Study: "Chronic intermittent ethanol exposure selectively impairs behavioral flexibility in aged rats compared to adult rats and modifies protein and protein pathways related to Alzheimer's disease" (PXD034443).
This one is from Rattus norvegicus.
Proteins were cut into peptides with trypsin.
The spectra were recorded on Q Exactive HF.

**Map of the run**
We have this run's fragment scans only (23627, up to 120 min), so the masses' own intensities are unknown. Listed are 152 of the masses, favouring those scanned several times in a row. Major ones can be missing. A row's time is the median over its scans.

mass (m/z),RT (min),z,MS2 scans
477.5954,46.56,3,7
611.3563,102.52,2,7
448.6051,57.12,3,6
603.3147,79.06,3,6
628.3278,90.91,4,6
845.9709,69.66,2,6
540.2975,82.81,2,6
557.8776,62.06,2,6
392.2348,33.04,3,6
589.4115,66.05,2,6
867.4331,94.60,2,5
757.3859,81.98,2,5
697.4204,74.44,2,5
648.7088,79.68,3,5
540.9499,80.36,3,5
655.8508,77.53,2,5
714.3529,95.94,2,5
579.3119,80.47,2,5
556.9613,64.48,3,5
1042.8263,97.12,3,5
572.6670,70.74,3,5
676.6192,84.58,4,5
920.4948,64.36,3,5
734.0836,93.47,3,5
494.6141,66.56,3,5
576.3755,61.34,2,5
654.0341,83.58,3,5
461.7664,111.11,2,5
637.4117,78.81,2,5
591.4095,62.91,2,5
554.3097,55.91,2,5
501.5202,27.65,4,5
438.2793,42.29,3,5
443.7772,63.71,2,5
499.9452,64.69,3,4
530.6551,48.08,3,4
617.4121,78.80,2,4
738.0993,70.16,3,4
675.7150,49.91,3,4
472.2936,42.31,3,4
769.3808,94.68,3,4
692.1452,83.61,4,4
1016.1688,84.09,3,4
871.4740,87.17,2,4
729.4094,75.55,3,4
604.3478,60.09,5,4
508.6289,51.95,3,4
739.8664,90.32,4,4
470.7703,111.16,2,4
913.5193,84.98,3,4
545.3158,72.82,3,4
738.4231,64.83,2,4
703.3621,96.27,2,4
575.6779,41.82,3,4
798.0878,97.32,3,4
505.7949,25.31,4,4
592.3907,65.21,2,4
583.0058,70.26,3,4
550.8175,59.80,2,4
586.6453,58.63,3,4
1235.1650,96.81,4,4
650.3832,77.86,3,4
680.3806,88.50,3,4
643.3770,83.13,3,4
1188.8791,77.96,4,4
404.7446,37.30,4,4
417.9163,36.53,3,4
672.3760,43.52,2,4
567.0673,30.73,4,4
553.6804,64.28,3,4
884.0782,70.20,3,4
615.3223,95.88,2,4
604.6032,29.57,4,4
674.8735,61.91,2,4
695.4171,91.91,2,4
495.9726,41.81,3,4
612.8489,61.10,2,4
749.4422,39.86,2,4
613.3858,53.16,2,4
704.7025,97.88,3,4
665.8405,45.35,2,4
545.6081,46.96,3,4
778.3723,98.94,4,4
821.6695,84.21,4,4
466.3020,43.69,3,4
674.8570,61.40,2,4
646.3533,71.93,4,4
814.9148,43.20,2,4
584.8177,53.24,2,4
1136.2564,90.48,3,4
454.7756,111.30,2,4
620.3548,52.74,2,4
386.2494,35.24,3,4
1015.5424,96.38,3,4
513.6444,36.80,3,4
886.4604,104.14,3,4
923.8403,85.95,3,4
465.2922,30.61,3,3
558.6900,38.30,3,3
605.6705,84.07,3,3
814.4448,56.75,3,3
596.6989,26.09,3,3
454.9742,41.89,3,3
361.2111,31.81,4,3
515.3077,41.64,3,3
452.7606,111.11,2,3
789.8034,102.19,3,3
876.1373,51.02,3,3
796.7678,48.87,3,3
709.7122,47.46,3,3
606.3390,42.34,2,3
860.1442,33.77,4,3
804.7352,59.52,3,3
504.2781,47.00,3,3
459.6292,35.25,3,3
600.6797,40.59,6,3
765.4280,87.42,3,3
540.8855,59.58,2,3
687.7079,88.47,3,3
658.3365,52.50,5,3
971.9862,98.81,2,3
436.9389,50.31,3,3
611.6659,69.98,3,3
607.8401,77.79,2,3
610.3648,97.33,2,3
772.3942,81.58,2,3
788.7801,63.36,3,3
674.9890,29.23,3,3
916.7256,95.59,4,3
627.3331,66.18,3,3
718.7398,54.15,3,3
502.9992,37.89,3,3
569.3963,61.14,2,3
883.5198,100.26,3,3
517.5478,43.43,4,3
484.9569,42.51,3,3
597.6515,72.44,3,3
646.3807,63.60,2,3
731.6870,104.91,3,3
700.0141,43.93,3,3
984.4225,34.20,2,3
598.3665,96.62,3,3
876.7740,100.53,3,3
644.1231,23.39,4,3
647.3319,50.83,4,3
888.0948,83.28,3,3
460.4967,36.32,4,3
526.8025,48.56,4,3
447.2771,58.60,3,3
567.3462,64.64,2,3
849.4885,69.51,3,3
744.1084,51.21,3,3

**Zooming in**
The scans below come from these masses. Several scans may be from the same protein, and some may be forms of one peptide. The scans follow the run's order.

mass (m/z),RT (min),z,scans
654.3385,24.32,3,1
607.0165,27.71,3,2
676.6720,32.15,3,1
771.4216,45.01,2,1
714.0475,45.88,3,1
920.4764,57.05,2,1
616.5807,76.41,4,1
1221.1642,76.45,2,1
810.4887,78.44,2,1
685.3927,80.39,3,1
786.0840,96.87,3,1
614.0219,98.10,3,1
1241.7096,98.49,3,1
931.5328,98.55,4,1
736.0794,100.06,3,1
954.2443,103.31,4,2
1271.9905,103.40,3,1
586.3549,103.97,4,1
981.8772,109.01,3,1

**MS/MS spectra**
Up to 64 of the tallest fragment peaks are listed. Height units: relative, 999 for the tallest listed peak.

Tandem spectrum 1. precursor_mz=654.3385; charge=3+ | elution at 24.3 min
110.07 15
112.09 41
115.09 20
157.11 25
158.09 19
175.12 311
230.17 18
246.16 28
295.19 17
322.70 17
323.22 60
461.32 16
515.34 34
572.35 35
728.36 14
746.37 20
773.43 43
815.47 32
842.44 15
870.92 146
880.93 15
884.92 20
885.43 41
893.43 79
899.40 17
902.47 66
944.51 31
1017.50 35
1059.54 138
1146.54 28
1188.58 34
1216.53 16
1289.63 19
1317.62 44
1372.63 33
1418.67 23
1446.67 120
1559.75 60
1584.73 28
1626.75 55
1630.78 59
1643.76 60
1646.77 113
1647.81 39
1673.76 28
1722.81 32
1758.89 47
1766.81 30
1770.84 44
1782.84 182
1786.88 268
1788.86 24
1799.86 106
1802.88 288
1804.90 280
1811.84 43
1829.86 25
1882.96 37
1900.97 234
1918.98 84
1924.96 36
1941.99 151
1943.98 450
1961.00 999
Candidate peptides:
1) [TMTpro]-RQPEEDEEELARR, high, 99%
What each peak is: parent+ = 1961.00; y1+ = 175.12; b12+ = 1786.88; b6+ = 1059.54; b9+ = 1446.67; y7+ = 902.47; b10+ = 1559.75; b11+ = 1630.78; a12+ = 1758.89; b8+ = 1317.62; y6+ = 773.43; imm R-NH3 = 112.09; y8+ = 1017.50; b2-NH3+ = 572.35; y4+ = 515.34; b7+ = 1188.58; y11+ = 1372.63; b4+ = 815.47; b5+ = 944.51; y9+ = 1146.54; y1-H2O+ = 157.11; a9+ = 1418.67; a8+ = 1289.63; y1-NH3+ = 158.09; b2++ = 295.19; y5++ = 322.70; b1+ = 461.32

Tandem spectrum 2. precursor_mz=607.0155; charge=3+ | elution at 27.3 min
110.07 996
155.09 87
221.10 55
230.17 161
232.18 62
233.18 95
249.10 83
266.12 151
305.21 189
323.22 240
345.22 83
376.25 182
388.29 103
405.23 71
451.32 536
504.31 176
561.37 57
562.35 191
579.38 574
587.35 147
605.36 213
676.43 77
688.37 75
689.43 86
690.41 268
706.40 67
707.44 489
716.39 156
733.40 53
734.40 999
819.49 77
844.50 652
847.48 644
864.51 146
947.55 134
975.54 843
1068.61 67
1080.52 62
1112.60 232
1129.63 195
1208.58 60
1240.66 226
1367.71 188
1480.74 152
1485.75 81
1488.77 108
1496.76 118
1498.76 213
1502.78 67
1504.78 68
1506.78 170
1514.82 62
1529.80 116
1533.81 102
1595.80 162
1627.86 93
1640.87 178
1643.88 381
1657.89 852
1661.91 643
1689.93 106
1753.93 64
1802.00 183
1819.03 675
Candidate peptides:
1) [TMTpro]-AQTELQHQQK[TMTpro], high, 99%
What each peak is: b4+ = 734.40; imm H = 110.07; b6+ = 975.54; parent+ = 1819.03; y4+ = 844.50; b5+ = 847.48; y2+ = 579.38; y1+ = 451.32; y3+ = 707.44; y3-NH3+ = 690.41; b7+ = 1112.60; b8+ = 1240.66; b3+ = 605.36; y2-NH3+ = 562.35; tag ion = 305.21; b1+ = 376.25; b2+ = 504.31; b4-H2O+ = 716.39; int QH = 266.12; b3-H2O+ = 587.35; a6+ = 947.55; y3-H2O+ = 689.43; a5+ = 819.49; a4+ = 706.40; y6-NH3+ = 1068.61; y2-H2O+ = 561.37

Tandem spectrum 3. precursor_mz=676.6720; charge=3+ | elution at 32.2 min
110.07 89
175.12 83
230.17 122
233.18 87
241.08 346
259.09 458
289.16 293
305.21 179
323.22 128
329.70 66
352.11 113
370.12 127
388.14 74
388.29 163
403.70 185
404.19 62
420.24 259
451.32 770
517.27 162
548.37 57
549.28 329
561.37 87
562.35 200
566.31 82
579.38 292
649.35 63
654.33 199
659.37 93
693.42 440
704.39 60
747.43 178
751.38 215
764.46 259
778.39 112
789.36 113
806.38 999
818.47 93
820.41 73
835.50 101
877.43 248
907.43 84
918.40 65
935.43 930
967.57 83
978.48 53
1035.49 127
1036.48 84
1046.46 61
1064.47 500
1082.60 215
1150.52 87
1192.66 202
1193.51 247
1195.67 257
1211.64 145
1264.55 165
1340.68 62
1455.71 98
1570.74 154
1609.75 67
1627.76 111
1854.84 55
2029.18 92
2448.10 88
Candidate peptides:
1) [TMTpro]-DEQEEEEAANQK[TMTpro], high, 99%
What each peak is: b4+ = 806.38; b5+ = 935.43; y1+ = 451.32; b6+ = 1064.47; int EE = 259.09; y3+ = 693.42; int EE-H2O = 241.08; b2+ = 549.28; y2+ = 579.38; y4+ = 764.46; b1+ = 420.24; b7+ = 1193.51; y2-NH3+ = 562.35; tag ion = 305.21; y4-NH3+ = 747.43; b8+ = 1264.55; int EEE-H2O = 370.12; b4-NH3+ = 789.36; a4+ = 778.39; y5+ = 835.50; y5-NH3+ = 818.47; y2-H2O+ = 561.37; a5+ = 907.43; a6+ = 1036.48; int EEE = 388.14; b5-NH3+ = 918.40; a3+ = 649.35; b6-H2O+ = 1046.46

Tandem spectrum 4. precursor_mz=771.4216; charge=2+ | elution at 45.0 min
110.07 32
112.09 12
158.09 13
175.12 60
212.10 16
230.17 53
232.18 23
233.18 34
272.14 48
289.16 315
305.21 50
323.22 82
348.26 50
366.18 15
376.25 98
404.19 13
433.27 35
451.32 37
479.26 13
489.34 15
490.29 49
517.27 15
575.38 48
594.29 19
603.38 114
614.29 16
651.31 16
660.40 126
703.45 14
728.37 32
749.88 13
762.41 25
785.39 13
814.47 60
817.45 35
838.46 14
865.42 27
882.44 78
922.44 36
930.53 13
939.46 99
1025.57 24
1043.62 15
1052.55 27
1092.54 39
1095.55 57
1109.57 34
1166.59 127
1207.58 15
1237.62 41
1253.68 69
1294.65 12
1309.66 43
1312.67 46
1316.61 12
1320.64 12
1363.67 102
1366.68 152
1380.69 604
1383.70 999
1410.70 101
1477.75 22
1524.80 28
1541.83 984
Candidate peptides:
1) [TMTpro]-AGGLGPGPNLDNR, high, 99%
What each peak is: parent+ = 1541.83; y2+ = 289.16; y12+ = 1166.59; b5+ = 660.40; b4+ = 603.38; y9+ = 939.46; b1+ = 376.25; y8+ = 882.44; b11+ = 1253.68; b7+ = 814.47; y1+ = 175.12; a1+ = 348.26; tag ion = 305.21; b3+ = 490.29; y2-NH3+ = 272.14; a4+ = 575.38; y11-NH3+ = 1092.54; y9-NH3+ = 922.44; b2+ = 433.27; y11+ = 1109.57; y6+ = 728.37; y10+ = 1052.55; y8-NH3+ = 865.42; parent-H2O++ = 762.41; b9+ = 1025.57; int PGPNLD = 594.29; y5-NH3+ = 614.29; int GPG = 212.10; int PGPN = 366.18; y4+ = 517.27; y1-NH3+ = 158.09; y7+ = 785.39; int PGPNL = 479.26; y3+ = 404.19; imm R-NH3 = 112.09

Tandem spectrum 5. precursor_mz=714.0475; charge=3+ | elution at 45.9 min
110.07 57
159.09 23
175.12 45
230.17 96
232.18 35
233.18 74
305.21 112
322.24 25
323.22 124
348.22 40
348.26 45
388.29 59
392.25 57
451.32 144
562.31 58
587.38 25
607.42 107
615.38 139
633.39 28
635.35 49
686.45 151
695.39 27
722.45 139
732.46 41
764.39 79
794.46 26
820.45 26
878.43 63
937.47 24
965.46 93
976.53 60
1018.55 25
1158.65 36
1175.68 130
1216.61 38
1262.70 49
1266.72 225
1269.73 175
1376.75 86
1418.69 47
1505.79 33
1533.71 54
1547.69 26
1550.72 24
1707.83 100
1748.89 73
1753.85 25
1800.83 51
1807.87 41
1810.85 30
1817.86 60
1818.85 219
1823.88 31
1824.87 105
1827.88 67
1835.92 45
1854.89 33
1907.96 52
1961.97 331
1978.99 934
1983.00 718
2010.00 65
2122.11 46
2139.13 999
Candidate peptides:
1) [TMTpro]-SGWENSPLQDDRK[TMTpro], high, 99%
What each peak is: y1+ = 451.32; y3+ = 722.45; y7+ = 1175.68; tag ion = 305.21; y2+ = 607.42; b6+ = 965.46; y9+ = 1376.75; b4+ = 764.39; y12+ = 1748.89; b5+ = 878.43; b1+ = 392.25; b11+ = 1533.71; y8+ = 1262.70; b3+ = 635.35; b10+ = 1418.69; y7-NH3+ = 1158.65; y10+ = 1505.79; y4-NH3+ = 820.45; a6+ = 937.47; imm W = 159.09

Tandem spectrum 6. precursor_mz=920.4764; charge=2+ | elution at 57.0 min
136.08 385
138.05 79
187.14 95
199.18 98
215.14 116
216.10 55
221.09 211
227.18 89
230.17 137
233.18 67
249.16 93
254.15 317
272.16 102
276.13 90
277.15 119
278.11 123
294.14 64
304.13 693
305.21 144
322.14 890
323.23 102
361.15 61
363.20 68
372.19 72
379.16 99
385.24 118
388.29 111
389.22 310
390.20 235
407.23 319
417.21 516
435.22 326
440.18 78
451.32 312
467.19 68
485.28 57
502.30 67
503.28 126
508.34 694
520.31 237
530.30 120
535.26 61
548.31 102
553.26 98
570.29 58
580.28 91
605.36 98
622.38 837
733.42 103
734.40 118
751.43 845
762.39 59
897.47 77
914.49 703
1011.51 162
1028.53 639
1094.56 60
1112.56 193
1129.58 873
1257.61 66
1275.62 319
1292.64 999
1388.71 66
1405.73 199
Candidate peptides: no peptide assigned

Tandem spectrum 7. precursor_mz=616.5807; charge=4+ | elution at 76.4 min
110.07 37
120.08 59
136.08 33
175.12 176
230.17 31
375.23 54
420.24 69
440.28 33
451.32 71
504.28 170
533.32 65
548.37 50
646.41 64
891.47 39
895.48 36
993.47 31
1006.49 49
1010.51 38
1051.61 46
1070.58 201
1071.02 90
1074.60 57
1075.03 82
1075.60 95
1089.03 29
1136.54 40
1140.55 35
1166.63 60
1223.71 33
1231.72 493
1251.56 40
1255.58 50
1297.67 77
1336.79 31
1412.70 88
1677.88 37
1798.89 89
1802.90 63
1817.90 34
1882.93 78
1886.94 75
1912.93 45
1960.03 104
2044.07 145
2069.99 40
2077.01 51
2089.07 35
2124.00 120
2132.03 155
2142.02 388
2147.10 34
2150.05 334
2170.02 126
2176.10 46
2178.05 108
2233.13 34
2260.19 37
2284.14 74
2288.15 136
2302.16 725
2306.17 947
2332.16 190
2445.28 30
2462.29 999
Candidate peptides:
1) [TMTpro]-DLILQC[Carbamidomethyl]LDDK[TMTpro]DESIR, carrying a sodium ion in place of a proton (+21.982 Da) at an undetermined site, fairly high, 90%
What each peak is: y1+ = 175.12; y4+ = 504.28; y14+ = 2044.07; b11+ = 1960.03; b9+ = 1412.70; b8+ = 1297.67; b1+ = 420.24; b2+ = 533.32; b3+ = 646.41; y7+ = 1166.63; y3+ = 375.23; b13+ = 2176.10; y6+ = 1051.61; b12+ = 2089.07; y12+ = 1817.90

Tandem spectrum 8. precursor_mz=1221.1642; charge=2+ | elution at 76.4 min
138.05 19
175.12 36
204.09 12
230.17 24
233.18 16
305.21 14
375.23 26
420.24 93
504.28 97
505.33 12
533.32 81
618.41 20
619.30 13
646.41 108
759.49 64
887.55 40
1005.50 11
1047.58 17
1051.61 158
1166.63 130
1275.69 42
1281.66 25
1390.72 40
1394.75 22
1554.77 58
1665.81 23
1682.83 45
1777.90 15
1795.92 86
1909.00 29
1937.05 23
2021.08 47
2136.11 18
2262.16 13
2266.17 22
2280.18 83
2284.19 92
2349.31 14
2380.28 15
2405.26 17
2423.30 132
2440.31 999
Compared with scan 7, this peptide measures about 21.98 Da lighter. The peaks in common include scan 7's b1+, b2+, b3+, y1+, y3+, y4+, y6+ and y7+. Shifted by that mass: that scan's b8+ to 1275.69, b9+ to 1390.72, y12+ to 1795.92.
Candidate peptides:
1) [TMTpro]-DLILQC[Carbamidomethyl]LDDK[TMTpro]DESIR, high, 99%
What each peak is: y6+ = 1051.61; y7+ = 1166.63; b3+ = 646.41; y4+ = 504.28; b1+ = 420.24; y12+ = 1795.92; b2+ = 533.32; b4+ = 759.49; y10+ = 1554.77; y11+ = 1682.83; b8+ = 1275.69; b5+ = 887.55; b9+ = 1390.72; y1+ = 175.12; y13+ = 1909.00; y3+ = 375.23; y8+ = 1281.66; y11-NH3+ = 1665.81; y9+ = 1394.75; a3+ = 618.41; b13-H2O+ = 2136.11; b6+ = 1047.58; y12-H2O+ = 1777.90; tag ion = 305.21; y5+ = 619.30; a2+ = 505.33

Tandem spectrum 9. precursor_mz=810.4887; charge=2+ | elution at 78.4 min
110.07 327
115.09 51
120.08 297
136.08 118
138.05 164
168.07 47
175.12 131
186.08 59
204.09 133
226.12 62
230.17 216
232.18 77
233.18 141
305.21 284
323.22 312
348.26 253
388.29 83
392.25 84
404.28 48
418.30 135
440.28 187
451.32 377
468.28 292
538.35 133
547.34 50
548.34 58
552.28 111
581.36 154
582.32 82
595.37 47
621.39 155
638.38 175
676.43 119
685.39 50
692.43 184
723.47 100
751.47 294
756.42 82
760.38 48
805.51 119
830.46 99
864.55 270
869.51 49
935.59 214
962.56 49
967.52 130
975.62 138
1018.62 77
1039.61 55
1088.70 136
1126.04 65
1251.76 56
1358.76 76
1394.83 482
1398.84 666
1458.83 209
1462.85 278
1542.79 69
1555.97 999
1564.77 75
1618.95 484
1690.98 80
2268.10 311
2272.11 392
Candidate peptides:
1) [TMTpro]-YLGLLAM[Oxidation]SK[TMTpro], high, 99%
What each peak is: y1+ = 451.32; b4+ = 751.47; b1+ = 468.28; tag ion = 305.21; b5+ = 864.55; b6+ = 935.59; a1+ = 440.28; y4-CH4SO+ = 692.43; b3+ = 638.38; y3-CH4SO+ = 621.39; b2+ = 581.36; y7-CH4SO+ = 975.62; y8-CH4SO+ = 1088.70; y2+ = 538.35; y5-CH4SO+ = 805.51; imm Y = 136.08; a4+ = 723.47; y4+ = 756.42; b7-CH4SO+ = 1018.62; y7+ = 1039.61; y3+ = 685.39; y5+ = 869.51

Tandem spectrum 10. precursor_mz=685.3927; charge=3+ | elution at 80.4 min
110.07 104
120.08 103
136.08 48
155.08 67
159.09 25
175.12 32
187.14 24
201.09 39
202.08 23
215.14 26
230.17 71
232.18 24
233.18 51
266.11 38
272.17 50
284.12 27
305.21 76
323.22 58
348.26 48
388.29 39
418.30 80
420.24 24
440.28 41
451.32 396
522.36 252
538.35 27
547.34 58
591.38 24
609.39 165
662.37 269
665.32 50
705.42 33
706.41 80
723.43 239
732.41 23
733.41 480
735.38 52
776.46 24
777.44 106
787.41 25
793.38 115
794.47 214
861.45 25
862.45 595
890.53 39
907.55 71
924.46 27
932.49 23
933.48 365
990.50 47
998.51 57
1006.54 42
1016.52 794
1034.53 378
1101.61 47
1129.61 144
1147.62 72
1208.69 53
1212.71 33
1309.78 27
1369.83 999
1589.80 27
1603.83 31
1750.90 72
Candidate peptides:
1) [TMTpro]-LEDAEATLLANSAK[TMTpro], high, 99%
What each peak is: b7-H2O+ = 1016.52; b5+ = 862.45; b4+ = 733.41; y1+ = 451.32; b7+ = 1034.53; b6+ = 933.48; b3+ = 662.37; y2+ = 522.36; y4+ = 723.43; y5+ = 794.47; y3+ = 609.39; b8-H2O+ = 1129.61; y5-NH3+ = 777.44; b1+ = 418.30; y4-NH3+ = 706.41; tag ion = 305.21; b8+ = 1147.62; y6+ = 907.55; b2+ = 547.34; a7+ = 1006.54; int AE = 201.09; y6-NH3+ = 890.53; y4-H2O+ = 705.42; int TL = 215.14; y3-H2O+ = 591.38; y5-H2O+ = 776.46; int TL-CO = 187.14; int NS = 202.08

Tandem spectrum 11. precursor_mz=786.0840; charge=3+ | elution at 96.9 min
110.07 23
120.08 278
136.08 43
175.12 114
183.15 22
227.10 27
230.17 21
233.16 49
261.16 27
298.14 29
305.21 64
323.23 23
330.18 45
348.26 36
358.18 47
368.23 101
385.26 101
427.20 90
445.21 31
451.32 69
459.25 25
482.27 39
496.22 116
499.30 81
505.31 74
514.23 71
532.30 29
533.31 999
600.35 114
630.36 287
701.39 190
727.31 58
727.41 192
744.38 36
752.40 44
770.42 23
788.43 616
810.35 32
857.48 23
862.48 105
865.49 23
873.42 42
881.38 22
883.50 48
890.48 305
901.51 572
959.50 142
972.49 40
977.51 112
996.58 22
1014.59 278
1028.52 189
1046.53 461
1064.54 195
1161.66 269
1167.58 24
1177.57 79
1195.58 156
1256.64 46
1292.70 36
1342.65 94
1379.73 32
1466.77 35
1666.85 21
Candidate peptides:
1) [TMTpro]-PMPPYSSMFILSTTNPLR, high, 99%
What each peak is: b2+ = 533.31; y7+ = 788.43; y8+ = 901.51; b7-H2O+ = 1046.53; b5+ = 890.48; b3+ = 630.36; imm F = 120.08; y9+ = 1014.59; y10+ = 1161.66; b7+ = 1064.54; b4+ = 727.41; y6+ = 701.39; b8+ = 1195.58; b6-H2O+ = 959.50; y5+ = 600.35; y1+ = 175.12; b6+ = 977.51; a5+ = 862.48; y3+ = 385.26; y3-NH3+ = 368.23; b9+ = 1342.65; y4+ = 499.30; b8-H2O+ = 1177.57; a2+ = 505.31; tag ion = 305.21; int FI-CO = 233.16; y8-H2O+ = 883.50; int PPY = 358.18; imm Y = 136.08; y4-NH3+ = 482.27; y11+ = 1292.70; y13+ = 1466.77; y12+ = 1379.73; int PPYS = 445.21; int FI = 261.16; a8+ = 1167.58; y7-H2O+ = 770.42; y9-H2O+ = 996.58

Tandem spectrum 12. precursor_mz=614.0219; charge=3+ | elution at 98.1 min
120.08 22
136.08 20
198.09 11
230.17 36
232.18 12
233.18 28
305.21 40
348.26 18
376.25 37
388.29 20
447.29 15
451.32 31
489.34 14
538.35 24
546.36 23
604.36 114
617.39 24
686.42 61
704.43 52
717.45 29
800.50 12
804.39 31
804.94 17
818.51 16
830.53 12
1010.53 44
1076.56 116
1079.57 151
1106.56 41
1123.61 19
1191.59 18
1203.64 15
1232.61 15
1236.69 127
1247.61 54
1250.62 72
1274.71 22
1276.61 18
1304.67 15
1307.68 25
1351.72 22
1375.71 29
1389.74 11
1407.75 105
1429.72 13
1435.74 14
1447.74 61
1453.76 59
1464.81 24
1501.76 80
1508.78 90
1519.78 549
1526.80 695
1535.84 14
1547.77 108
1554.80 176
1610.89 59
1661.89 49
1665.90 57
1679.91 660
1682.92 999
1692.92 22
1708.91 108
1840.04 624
Candidate peptides: unassigned

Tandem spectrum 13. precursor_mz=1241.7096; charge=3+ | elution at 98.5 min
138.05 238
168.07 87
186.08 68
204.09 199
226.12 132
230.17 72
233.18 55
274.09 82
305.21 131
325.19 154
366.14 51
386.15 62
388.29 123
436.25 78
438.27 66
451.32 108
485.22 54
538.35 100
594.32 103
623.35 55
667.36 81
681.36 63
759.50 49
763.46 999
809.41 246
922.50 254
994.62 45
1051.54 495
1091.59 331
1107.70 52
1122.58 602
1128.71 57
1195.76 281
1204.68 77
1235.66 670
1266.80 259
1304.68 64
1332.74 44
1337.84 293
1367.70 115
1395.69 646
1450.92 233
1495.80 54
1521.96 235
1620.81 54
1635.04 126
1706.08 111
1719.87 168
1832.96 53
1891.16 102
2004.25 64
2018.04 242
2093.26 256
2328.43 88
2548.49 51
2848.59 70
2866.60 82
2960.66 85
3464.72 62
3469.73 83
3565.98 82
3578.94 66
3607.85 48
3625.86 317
Candidate peptides:
1) [TMTpro]-MSASQLEALC[Carbamidomethyl]PQVINAALALAAK[TMTpro]PQSK[TMTpro], high, 99%
What each peak is: y4+ = 763.46; b9+ = 1235.66; b10+ = 1395.69; b8+ = 1122.58; b7+ = 1051.54; y7+ = 1337.84; y5+ = 1195.76; y6+ = 1266.80; b6+ = 922.50; b5+ = 809.41; b16+ = 2018.04; y9+ = 1521.96; y8+ = 1450.92; b13+ = 1719.87; int PQV = 325.19; int PQ = 226.12; tag ion = 305.21; y10+ = 1635.04; a10+ = 1367.70; y11+ = 1706.08; y1+ = 451.32; b3+ = 594.32; y13+ = 1891.16; y2+ = 538.35; y17+ = 2328.43; b23+ = 2960.66; b1+ = 436.25; int PQVI = 438.27; y14+ = 2004.25; b4+ = 681.36; int C[Carbamidomethyl]PQ = 386.15; int PQVINA = 623.35; b12+ = 1620.81; int C[Carbamidomethyl]PQV = 485.22; b14+ = 1832.96

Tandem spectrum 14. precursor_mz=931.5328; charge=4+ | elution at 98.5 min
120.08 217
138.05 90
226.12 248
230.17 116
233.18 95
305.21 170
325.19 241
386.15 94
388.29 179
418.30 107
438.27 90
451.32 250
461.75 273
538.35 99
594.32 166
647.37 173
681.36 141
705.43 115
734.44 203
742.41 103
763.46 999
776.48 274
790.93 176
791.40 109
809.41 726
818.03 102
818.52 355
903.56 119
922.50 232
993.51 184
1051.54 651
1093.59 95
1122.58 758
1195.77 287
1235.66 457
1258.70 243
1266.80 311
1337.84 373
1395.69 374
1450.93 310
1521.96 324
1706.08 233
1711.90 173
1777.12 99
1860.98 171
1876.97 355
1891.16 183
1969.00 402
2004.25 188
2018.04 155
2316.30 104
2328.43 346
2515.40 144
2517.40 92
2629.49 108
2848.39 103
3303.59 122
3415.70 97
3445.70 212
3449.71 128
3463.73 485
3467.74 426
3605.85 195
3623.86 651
The same neutral mass as scan 13, in a different charge state and at about the same time. The peaks in common include that scan's y6+, y7+, y8+, y9+, y11+, y13+, y14+ and y17+.
Candidate peptides:
1) [TMTpro]-MSASQLEALC[Carbamidomethyl]PQVINAALALAAK[TMTpro]PQSK[TMTpro], high, 99%
What each peak is: y4+ = 763.46; b8+ = 1122.58; b5+ = 809.41; b7+ = 1051.54; b9+ = 1235.66; b10+ = 1395.69; y7+ = 1337.84; y17+ = 2328.43; y9+ = 1521.96; y6+ = 1266.80; y8+ = 1450.93; y5+ = 1195.77; y1+ = 451.32; int PQ = 226.12; int PQV = 325.19; y11+ = 1706.08; b6+ = 922.50; y14+ = 2004.25; y13+ = 1891.16; tag ion = 305.21; b3+ = 594.32; b16+ = 2018.04; b4+ = 681.36; b5-H2O+ = 791.40; y10++ = 818.03; y2+ = 538.35; y12+ = 1777.12; int C[Carbamidomethyl]PQ = 386.15; int PQVI = 438.27

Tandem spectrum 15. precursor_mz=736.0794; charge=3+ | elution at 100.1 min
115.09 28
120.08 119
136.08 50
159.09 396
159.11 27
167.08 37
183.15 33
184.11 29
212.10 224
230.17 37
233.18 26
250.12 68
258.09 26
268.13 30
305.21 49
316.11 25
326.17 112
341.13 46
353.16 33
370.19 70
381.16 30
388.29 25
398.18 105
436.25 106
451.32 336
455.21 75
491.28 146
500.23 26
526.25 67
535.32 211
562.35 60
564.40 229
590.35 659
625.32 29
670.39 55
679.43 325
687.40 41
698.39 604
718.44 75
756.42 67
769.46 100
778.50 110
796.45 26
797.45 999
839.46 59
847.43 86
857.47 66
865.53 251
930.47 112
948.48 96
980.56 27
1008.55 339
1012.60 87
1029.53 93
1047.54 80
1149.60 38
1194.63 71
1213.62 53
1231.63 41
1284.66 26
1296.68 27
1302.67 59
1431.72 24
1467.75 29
Candidate peptides:
1) [TMTpro]-MVYVPNWFSVDLK[TMTpro], high, 99%
What each peak is: b4+ = 797.45; b3+ = 698.39; imm W = 159.09; b6+ = 1008.55; y1+ = 451.32; y3+ = 679.43; y5+ = 865.53; y2+ = 564.40; int PN = 212.10; b2+ = 535.32; imm F = 120.08; y4+ = 778.50; b1+ = 436.25; int PNW = 398.18; a4+ = 769.46; y6+ = 1012.60; b7+ = 1194.63; a3+ = 670.39; imm Y = 136.08; tag ion = 305.21; int PN-CO = 184.11; a6+ = 980.56

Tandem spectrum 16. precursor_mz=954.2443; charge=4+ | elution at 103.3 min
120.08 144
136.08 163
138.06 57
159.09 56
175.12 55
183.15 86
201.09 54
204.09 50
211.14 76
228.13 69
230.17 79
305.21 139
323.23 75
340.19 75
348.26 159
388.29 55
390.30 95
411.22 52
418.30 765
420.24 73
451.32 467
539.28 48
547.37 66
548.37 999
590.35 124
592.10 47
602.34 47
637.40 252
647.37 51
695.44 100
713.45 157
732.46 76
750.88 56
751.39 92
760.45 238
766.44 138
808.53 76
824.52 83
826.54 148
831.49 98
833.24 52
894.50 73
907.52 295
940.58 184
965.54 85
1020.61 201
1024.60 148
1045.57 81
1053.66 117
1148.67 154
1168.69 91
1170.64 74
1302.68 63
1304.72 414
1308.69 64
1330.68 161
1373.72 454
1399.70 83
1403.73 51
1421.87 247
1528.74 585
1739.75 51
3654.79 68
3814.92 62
Candidate peptides:
1) [TMTpro]-LPPTLNLDC[Carbamidomethyl]TEAEFDLNYVPLEAQEWK[TMTpro], fairly high, 90%
What each peak is: b1+ = 418.30; y1+ = 451.32; y8+ = 1304.72; y2+ = 637.40; b6+ = 940.58; imm Y = 136.08; b4+ = 713.45; b5+ = 826.54; imm F = 120.08; tag ion = 305.21; y3+ = 766.44; b7+ = 1053.66; b4-H2O+ = 695.44; a1+ = 390.30; b8+ = 1168.69; y5+ = 965.54; b5-H2O+ = 808.53; int PLE = 340.19; y4+ = 894.50; imm W = 159.09; int PLEA = 411.22; y6-NH3++ = 539.28

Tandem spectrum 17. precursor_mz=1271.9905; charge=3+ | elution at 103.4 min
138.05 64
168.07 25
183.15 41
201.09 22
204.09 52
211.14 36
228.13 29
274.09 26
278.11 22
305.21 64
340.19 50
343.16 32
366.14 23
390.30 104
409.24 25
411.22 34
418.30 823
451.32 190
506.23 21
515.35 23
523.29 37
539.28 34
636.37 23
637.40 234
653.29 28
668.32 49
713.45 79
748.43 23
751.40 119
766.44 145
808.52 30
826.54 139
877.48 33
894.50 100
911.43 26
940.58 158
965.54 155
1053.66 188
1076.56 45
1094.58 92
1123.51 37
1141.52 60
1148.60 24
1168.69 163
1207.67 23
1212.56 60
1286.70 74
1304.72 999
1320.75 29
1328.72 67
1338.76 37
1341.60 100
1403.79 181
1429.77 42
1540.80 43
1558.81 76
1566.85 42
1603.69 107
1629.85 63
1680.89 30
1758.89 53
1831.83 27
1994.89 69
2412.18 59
The same neutral mass as scan 16, in a different charge state and at about the same time. The peaks in common include scan 16's b7+, b8+, y1+, y2+, y3+, y4+, y5+ and y8+.
Candidate peptides:
1) [TMTpro]-LPPTLNLDC[Carbamidomethyl]TEAEFDLNYVPLEAQEWK[TMTpro], high, 99%
What each peak is: y8+ = 1304.72; b1+ = 418.30; y2+ = 637.40; y1+ = 451.32; b7+ = 1053.66; y9+ = 1403.79; b8+ = 1168.69; b6+ = 940.58; y5+ = 965.54; y3+ = 766.44; b5+ = 826.54; a1+ = 390.30; y4+ = 894.50; y6+ = 1094.58; b4+ = 713.45; b11+ = 1558.81; y8-H2O+ = 1286.70; b9+ = 1328.72; tag ion = 305.21; b12+ = 1629.85; b13+ = 1758.89; int PLE = 340.19; int PLEAQE = 668.32; y6-H2O+ = 1076.56; b11-H2O+ = 1540.80; y10+ = 1566.85; b10+ = 1429.77; int PL-CO = 183.15; int PPTLN = 523.29; int PL = 211.14; y6-NH3++ = 539.28; int PLEA = 411.22; y4-NH3+ = 877.48; int NLD = 343.16; b5-H2O+ = 808.52; y11+ = 1680.89; int LN = 228.13; int PPTL = 409.24; b2+ = 515.35; int PPTLNL = 636.37; y3-H2O+ = 748.43; y7+ = 1207.67; int NY = 278.11; int EA = 201.09; int DLNY = 506.23

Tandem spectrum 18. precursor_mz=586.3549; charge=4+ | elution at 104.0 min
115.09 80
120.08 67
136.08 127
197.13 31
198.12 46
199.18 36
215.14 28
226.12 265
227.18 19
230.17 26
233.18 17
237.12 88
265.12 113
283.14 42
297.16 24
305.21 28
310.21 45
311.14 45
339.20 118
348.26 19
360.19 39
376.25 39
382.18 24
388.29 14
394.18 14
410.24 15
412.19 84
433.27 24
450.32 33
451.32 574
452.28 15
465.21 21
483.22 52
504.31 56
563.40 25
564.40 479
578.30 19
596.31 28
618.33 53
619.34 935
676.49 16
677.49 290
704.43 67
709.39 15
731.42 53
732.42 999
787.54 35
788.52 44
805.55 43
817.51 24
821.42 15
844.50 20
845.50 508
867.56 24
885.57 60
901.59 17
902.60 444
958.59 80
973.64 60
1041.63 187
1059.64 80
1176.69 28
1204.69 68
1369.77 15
Candidate peptides:
1) [TMTpro]-AGADIIITYFAPQLLK[TMTpro], high, 99%
What each peak is: b5+ = 732.42; b4+ = 619.34; y1+ = 451.32; b6+ = 845.50; y2+ = 564.40; y5+ = 902.60; y3+ = 677.49; int PQ = 226.12; b8-H2O+ = 1041.63; imm Y = 136.08; int PQL = 339.20; int TY = 265.12; int TY-CO = 237.12; int TYF = 412.19; b7+ = 958.59; b8+ = 1059.64; b9-H2O+ = 1204.69; a5+ = 704.43; imm F = 120.08; y5-NH3+ = 885.57; y6+ = 973.64; b3+ = 504.31; int TYFA = 483.22; int PQ-CO = 198.12; int YF = 311.14; y4-NH3+ = 788.52; y4+ = 805.55; int YF-CO = 283.14; b1+ = 376.25; int II-CO = 199.18; y4-H2O+ = 787.54; int IT-H2O = 197.13; tag ion = 305.21; int IT = 215.14; b2+ = 433.27; int YFA = 382.18; int APQ = 297.16; a6+ = 817.51; a1+ = 348.26; int II = 227.18; int APQL = 410.24; int PQLL = 452.28; b10+ = 1369.77; int TYF-H2O = 394.18

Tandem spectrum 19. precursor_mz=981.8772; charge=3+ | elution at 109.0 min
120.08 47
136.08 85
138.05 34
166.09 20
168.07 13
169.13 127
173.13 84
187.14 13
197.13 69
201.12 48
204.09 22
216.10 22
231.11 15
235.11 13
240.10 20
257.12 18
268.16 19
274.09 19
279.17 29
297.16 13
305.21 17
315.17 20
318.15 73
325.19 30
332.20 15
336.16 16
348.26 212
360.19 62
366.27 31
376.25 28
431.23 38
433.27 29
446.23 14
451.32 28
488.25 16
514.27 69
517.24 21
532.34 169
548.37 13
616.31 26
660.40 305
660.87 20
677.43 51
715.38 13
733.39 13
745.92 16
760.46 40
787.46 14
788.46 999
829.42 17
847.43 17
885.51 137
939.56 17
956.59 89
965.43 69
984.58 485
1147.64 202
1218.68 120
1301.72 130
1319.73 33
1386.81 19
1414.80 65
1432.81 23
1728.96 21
Candidate peptides:
1) [TMTpro]-AGVQQPVYATIGSGIVNTAFTVVSLF, high, 99%
What each peak is: b5+ = 788.46; b7+ = 984.58; b4+ = 660.40; a1+ = 348.26; b8+ = 1147.64; b3+ = 532.34; b6+ = 885.51; b10-H2O+ = 1301.72; int PV-CO = 169.13; b9+ = 1218.68; a7+ = 956.59; imm Y = 136.08; int TV-CO = 173.13; int YAT-H2O = 318.15; int PV = 197.13; b11-H2O+ = 1414.80; int PVY = 360.19; int TV = 201.12; imm F = 120.08; a5+ = 760.46; int PVYA = 431.23; b10+ = 1319.73; int QPV = 325.19; b2+ = 433.27; y2+ = 279.17; b1+ = 376.25; b11+ = 1432.81; int NT = 216.10; b15-H2O+ = 1728.96; int VNT = 315.17; y1+ = 166.09; int QQ = 257.12; tag ion = 305.21; int QPVY = 488.25; int YAT = 336.16; int VNT-H2O = 297.16; int YA = 235.11

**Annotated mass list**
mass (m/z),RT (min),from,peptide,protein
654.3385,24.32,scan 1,[TMTpro]-RQPEEDEEELARR,Ap3d1
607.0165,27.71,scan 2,[TMTpro]-AQTELQHQQK[TMTpro],Golgb1
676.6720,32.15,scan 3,[TMTpro]-DEQEEEEAANQK[TMTpro],Cacna1a
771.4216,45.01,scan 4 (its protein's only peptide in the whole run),[TMTpro]-AGGLGPGPNLDNR,Derpc (rests on one peptide)
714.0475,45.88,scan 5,[TMTpro]-SGWENSPLQDDRK[TMTpro],Ctnnd2
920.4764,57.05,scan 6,unassigned,-
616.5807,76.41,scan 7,"[TMTpro]-DLILQC[Carbamidomethyl]LDDK[TMTpro]DESIR plus a sodium ion in place of a proton (+21.982 Da), site not determined",Ap3d1
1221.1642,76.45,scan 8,[TMTpro]-DLILQC[Carbamidomethyl]LDDK[TMTpro]DESIR,Ap3d1
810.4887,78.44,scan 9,[TMTpro]-YLGLLAM[Oxidation]SK[TMTpro],Ap3d1
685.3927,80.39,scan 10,[TMTpro]-LEDAEATLLANSAK[TMTpro],Golgb1
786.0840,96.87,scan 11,[TMTpro]-PMPPYSSMFILSTTNPLR,Cacna1a
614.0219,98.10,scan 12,unassigned,-
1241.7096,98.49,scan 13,[TMTpro]-MSASQLEALC[Carbamidomethyl]PQVINAALALAAK[TMTpro]PQSK[TMTpro],Ctnna1
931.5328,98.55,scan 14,[TMTpro]-MSASQLEALC[Carbamidomethyl]PQVINAALALAAK[TMTpro]PQSK[TMTpro],Ctnna1
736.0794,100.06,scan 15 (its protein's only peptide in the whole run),[TMTpro]-MVYVPNWFSVDLK[TMTpro],Wdr48 (rests on one peptide)
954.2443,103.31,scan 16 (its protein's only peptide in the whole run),[TMTpro]-LPPTLNLDC[Carbamidomethyl]TEAEFDLNYVPLEAQEWK[TMTpro],Oxsm (rests on one peptide)
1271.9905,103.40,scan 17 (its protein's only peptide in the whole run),[TMTpro]-LPPTLNLDC[Carbamidomethyl]TEAEFDLNYVPLEAQEWK[TMTpro],Oxsm (rests on one peptide)
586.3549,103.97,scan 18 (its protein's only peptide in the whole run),[TMTpro]-AGADIIITYFAPQLLK[TMTpro],Alad (rests on one peptide)
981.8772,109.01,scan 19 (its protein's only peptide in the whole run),[TMTpro]-AGVQQPVYATIGSGIVNTAFTVVSLF,Slc2a1 (rests on one peptide)

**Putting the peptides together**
- Scans 1, 7, 8 and 9: 3 peptides of AP-3 complex subunit delta-1 (Ap3d1, F7F0K5). These scans cover residues 321-329, 343-357 and 656-668 of its 1204 residues.
- Scans 2 and 10: 2 peptides of Golgin B1 (Golgb1, G3V6A8). These scans cover residues 1786-1799 and 2245-2254 of its 3228 residues.
- Scans 3 and 11: 2 peptides of Voltage-dependent P/Q-type calcium channel subunit alpha-1A (Cacna1a, P54282). These scans cover residues 728-739 and 1168-1185 of its 2212 residues.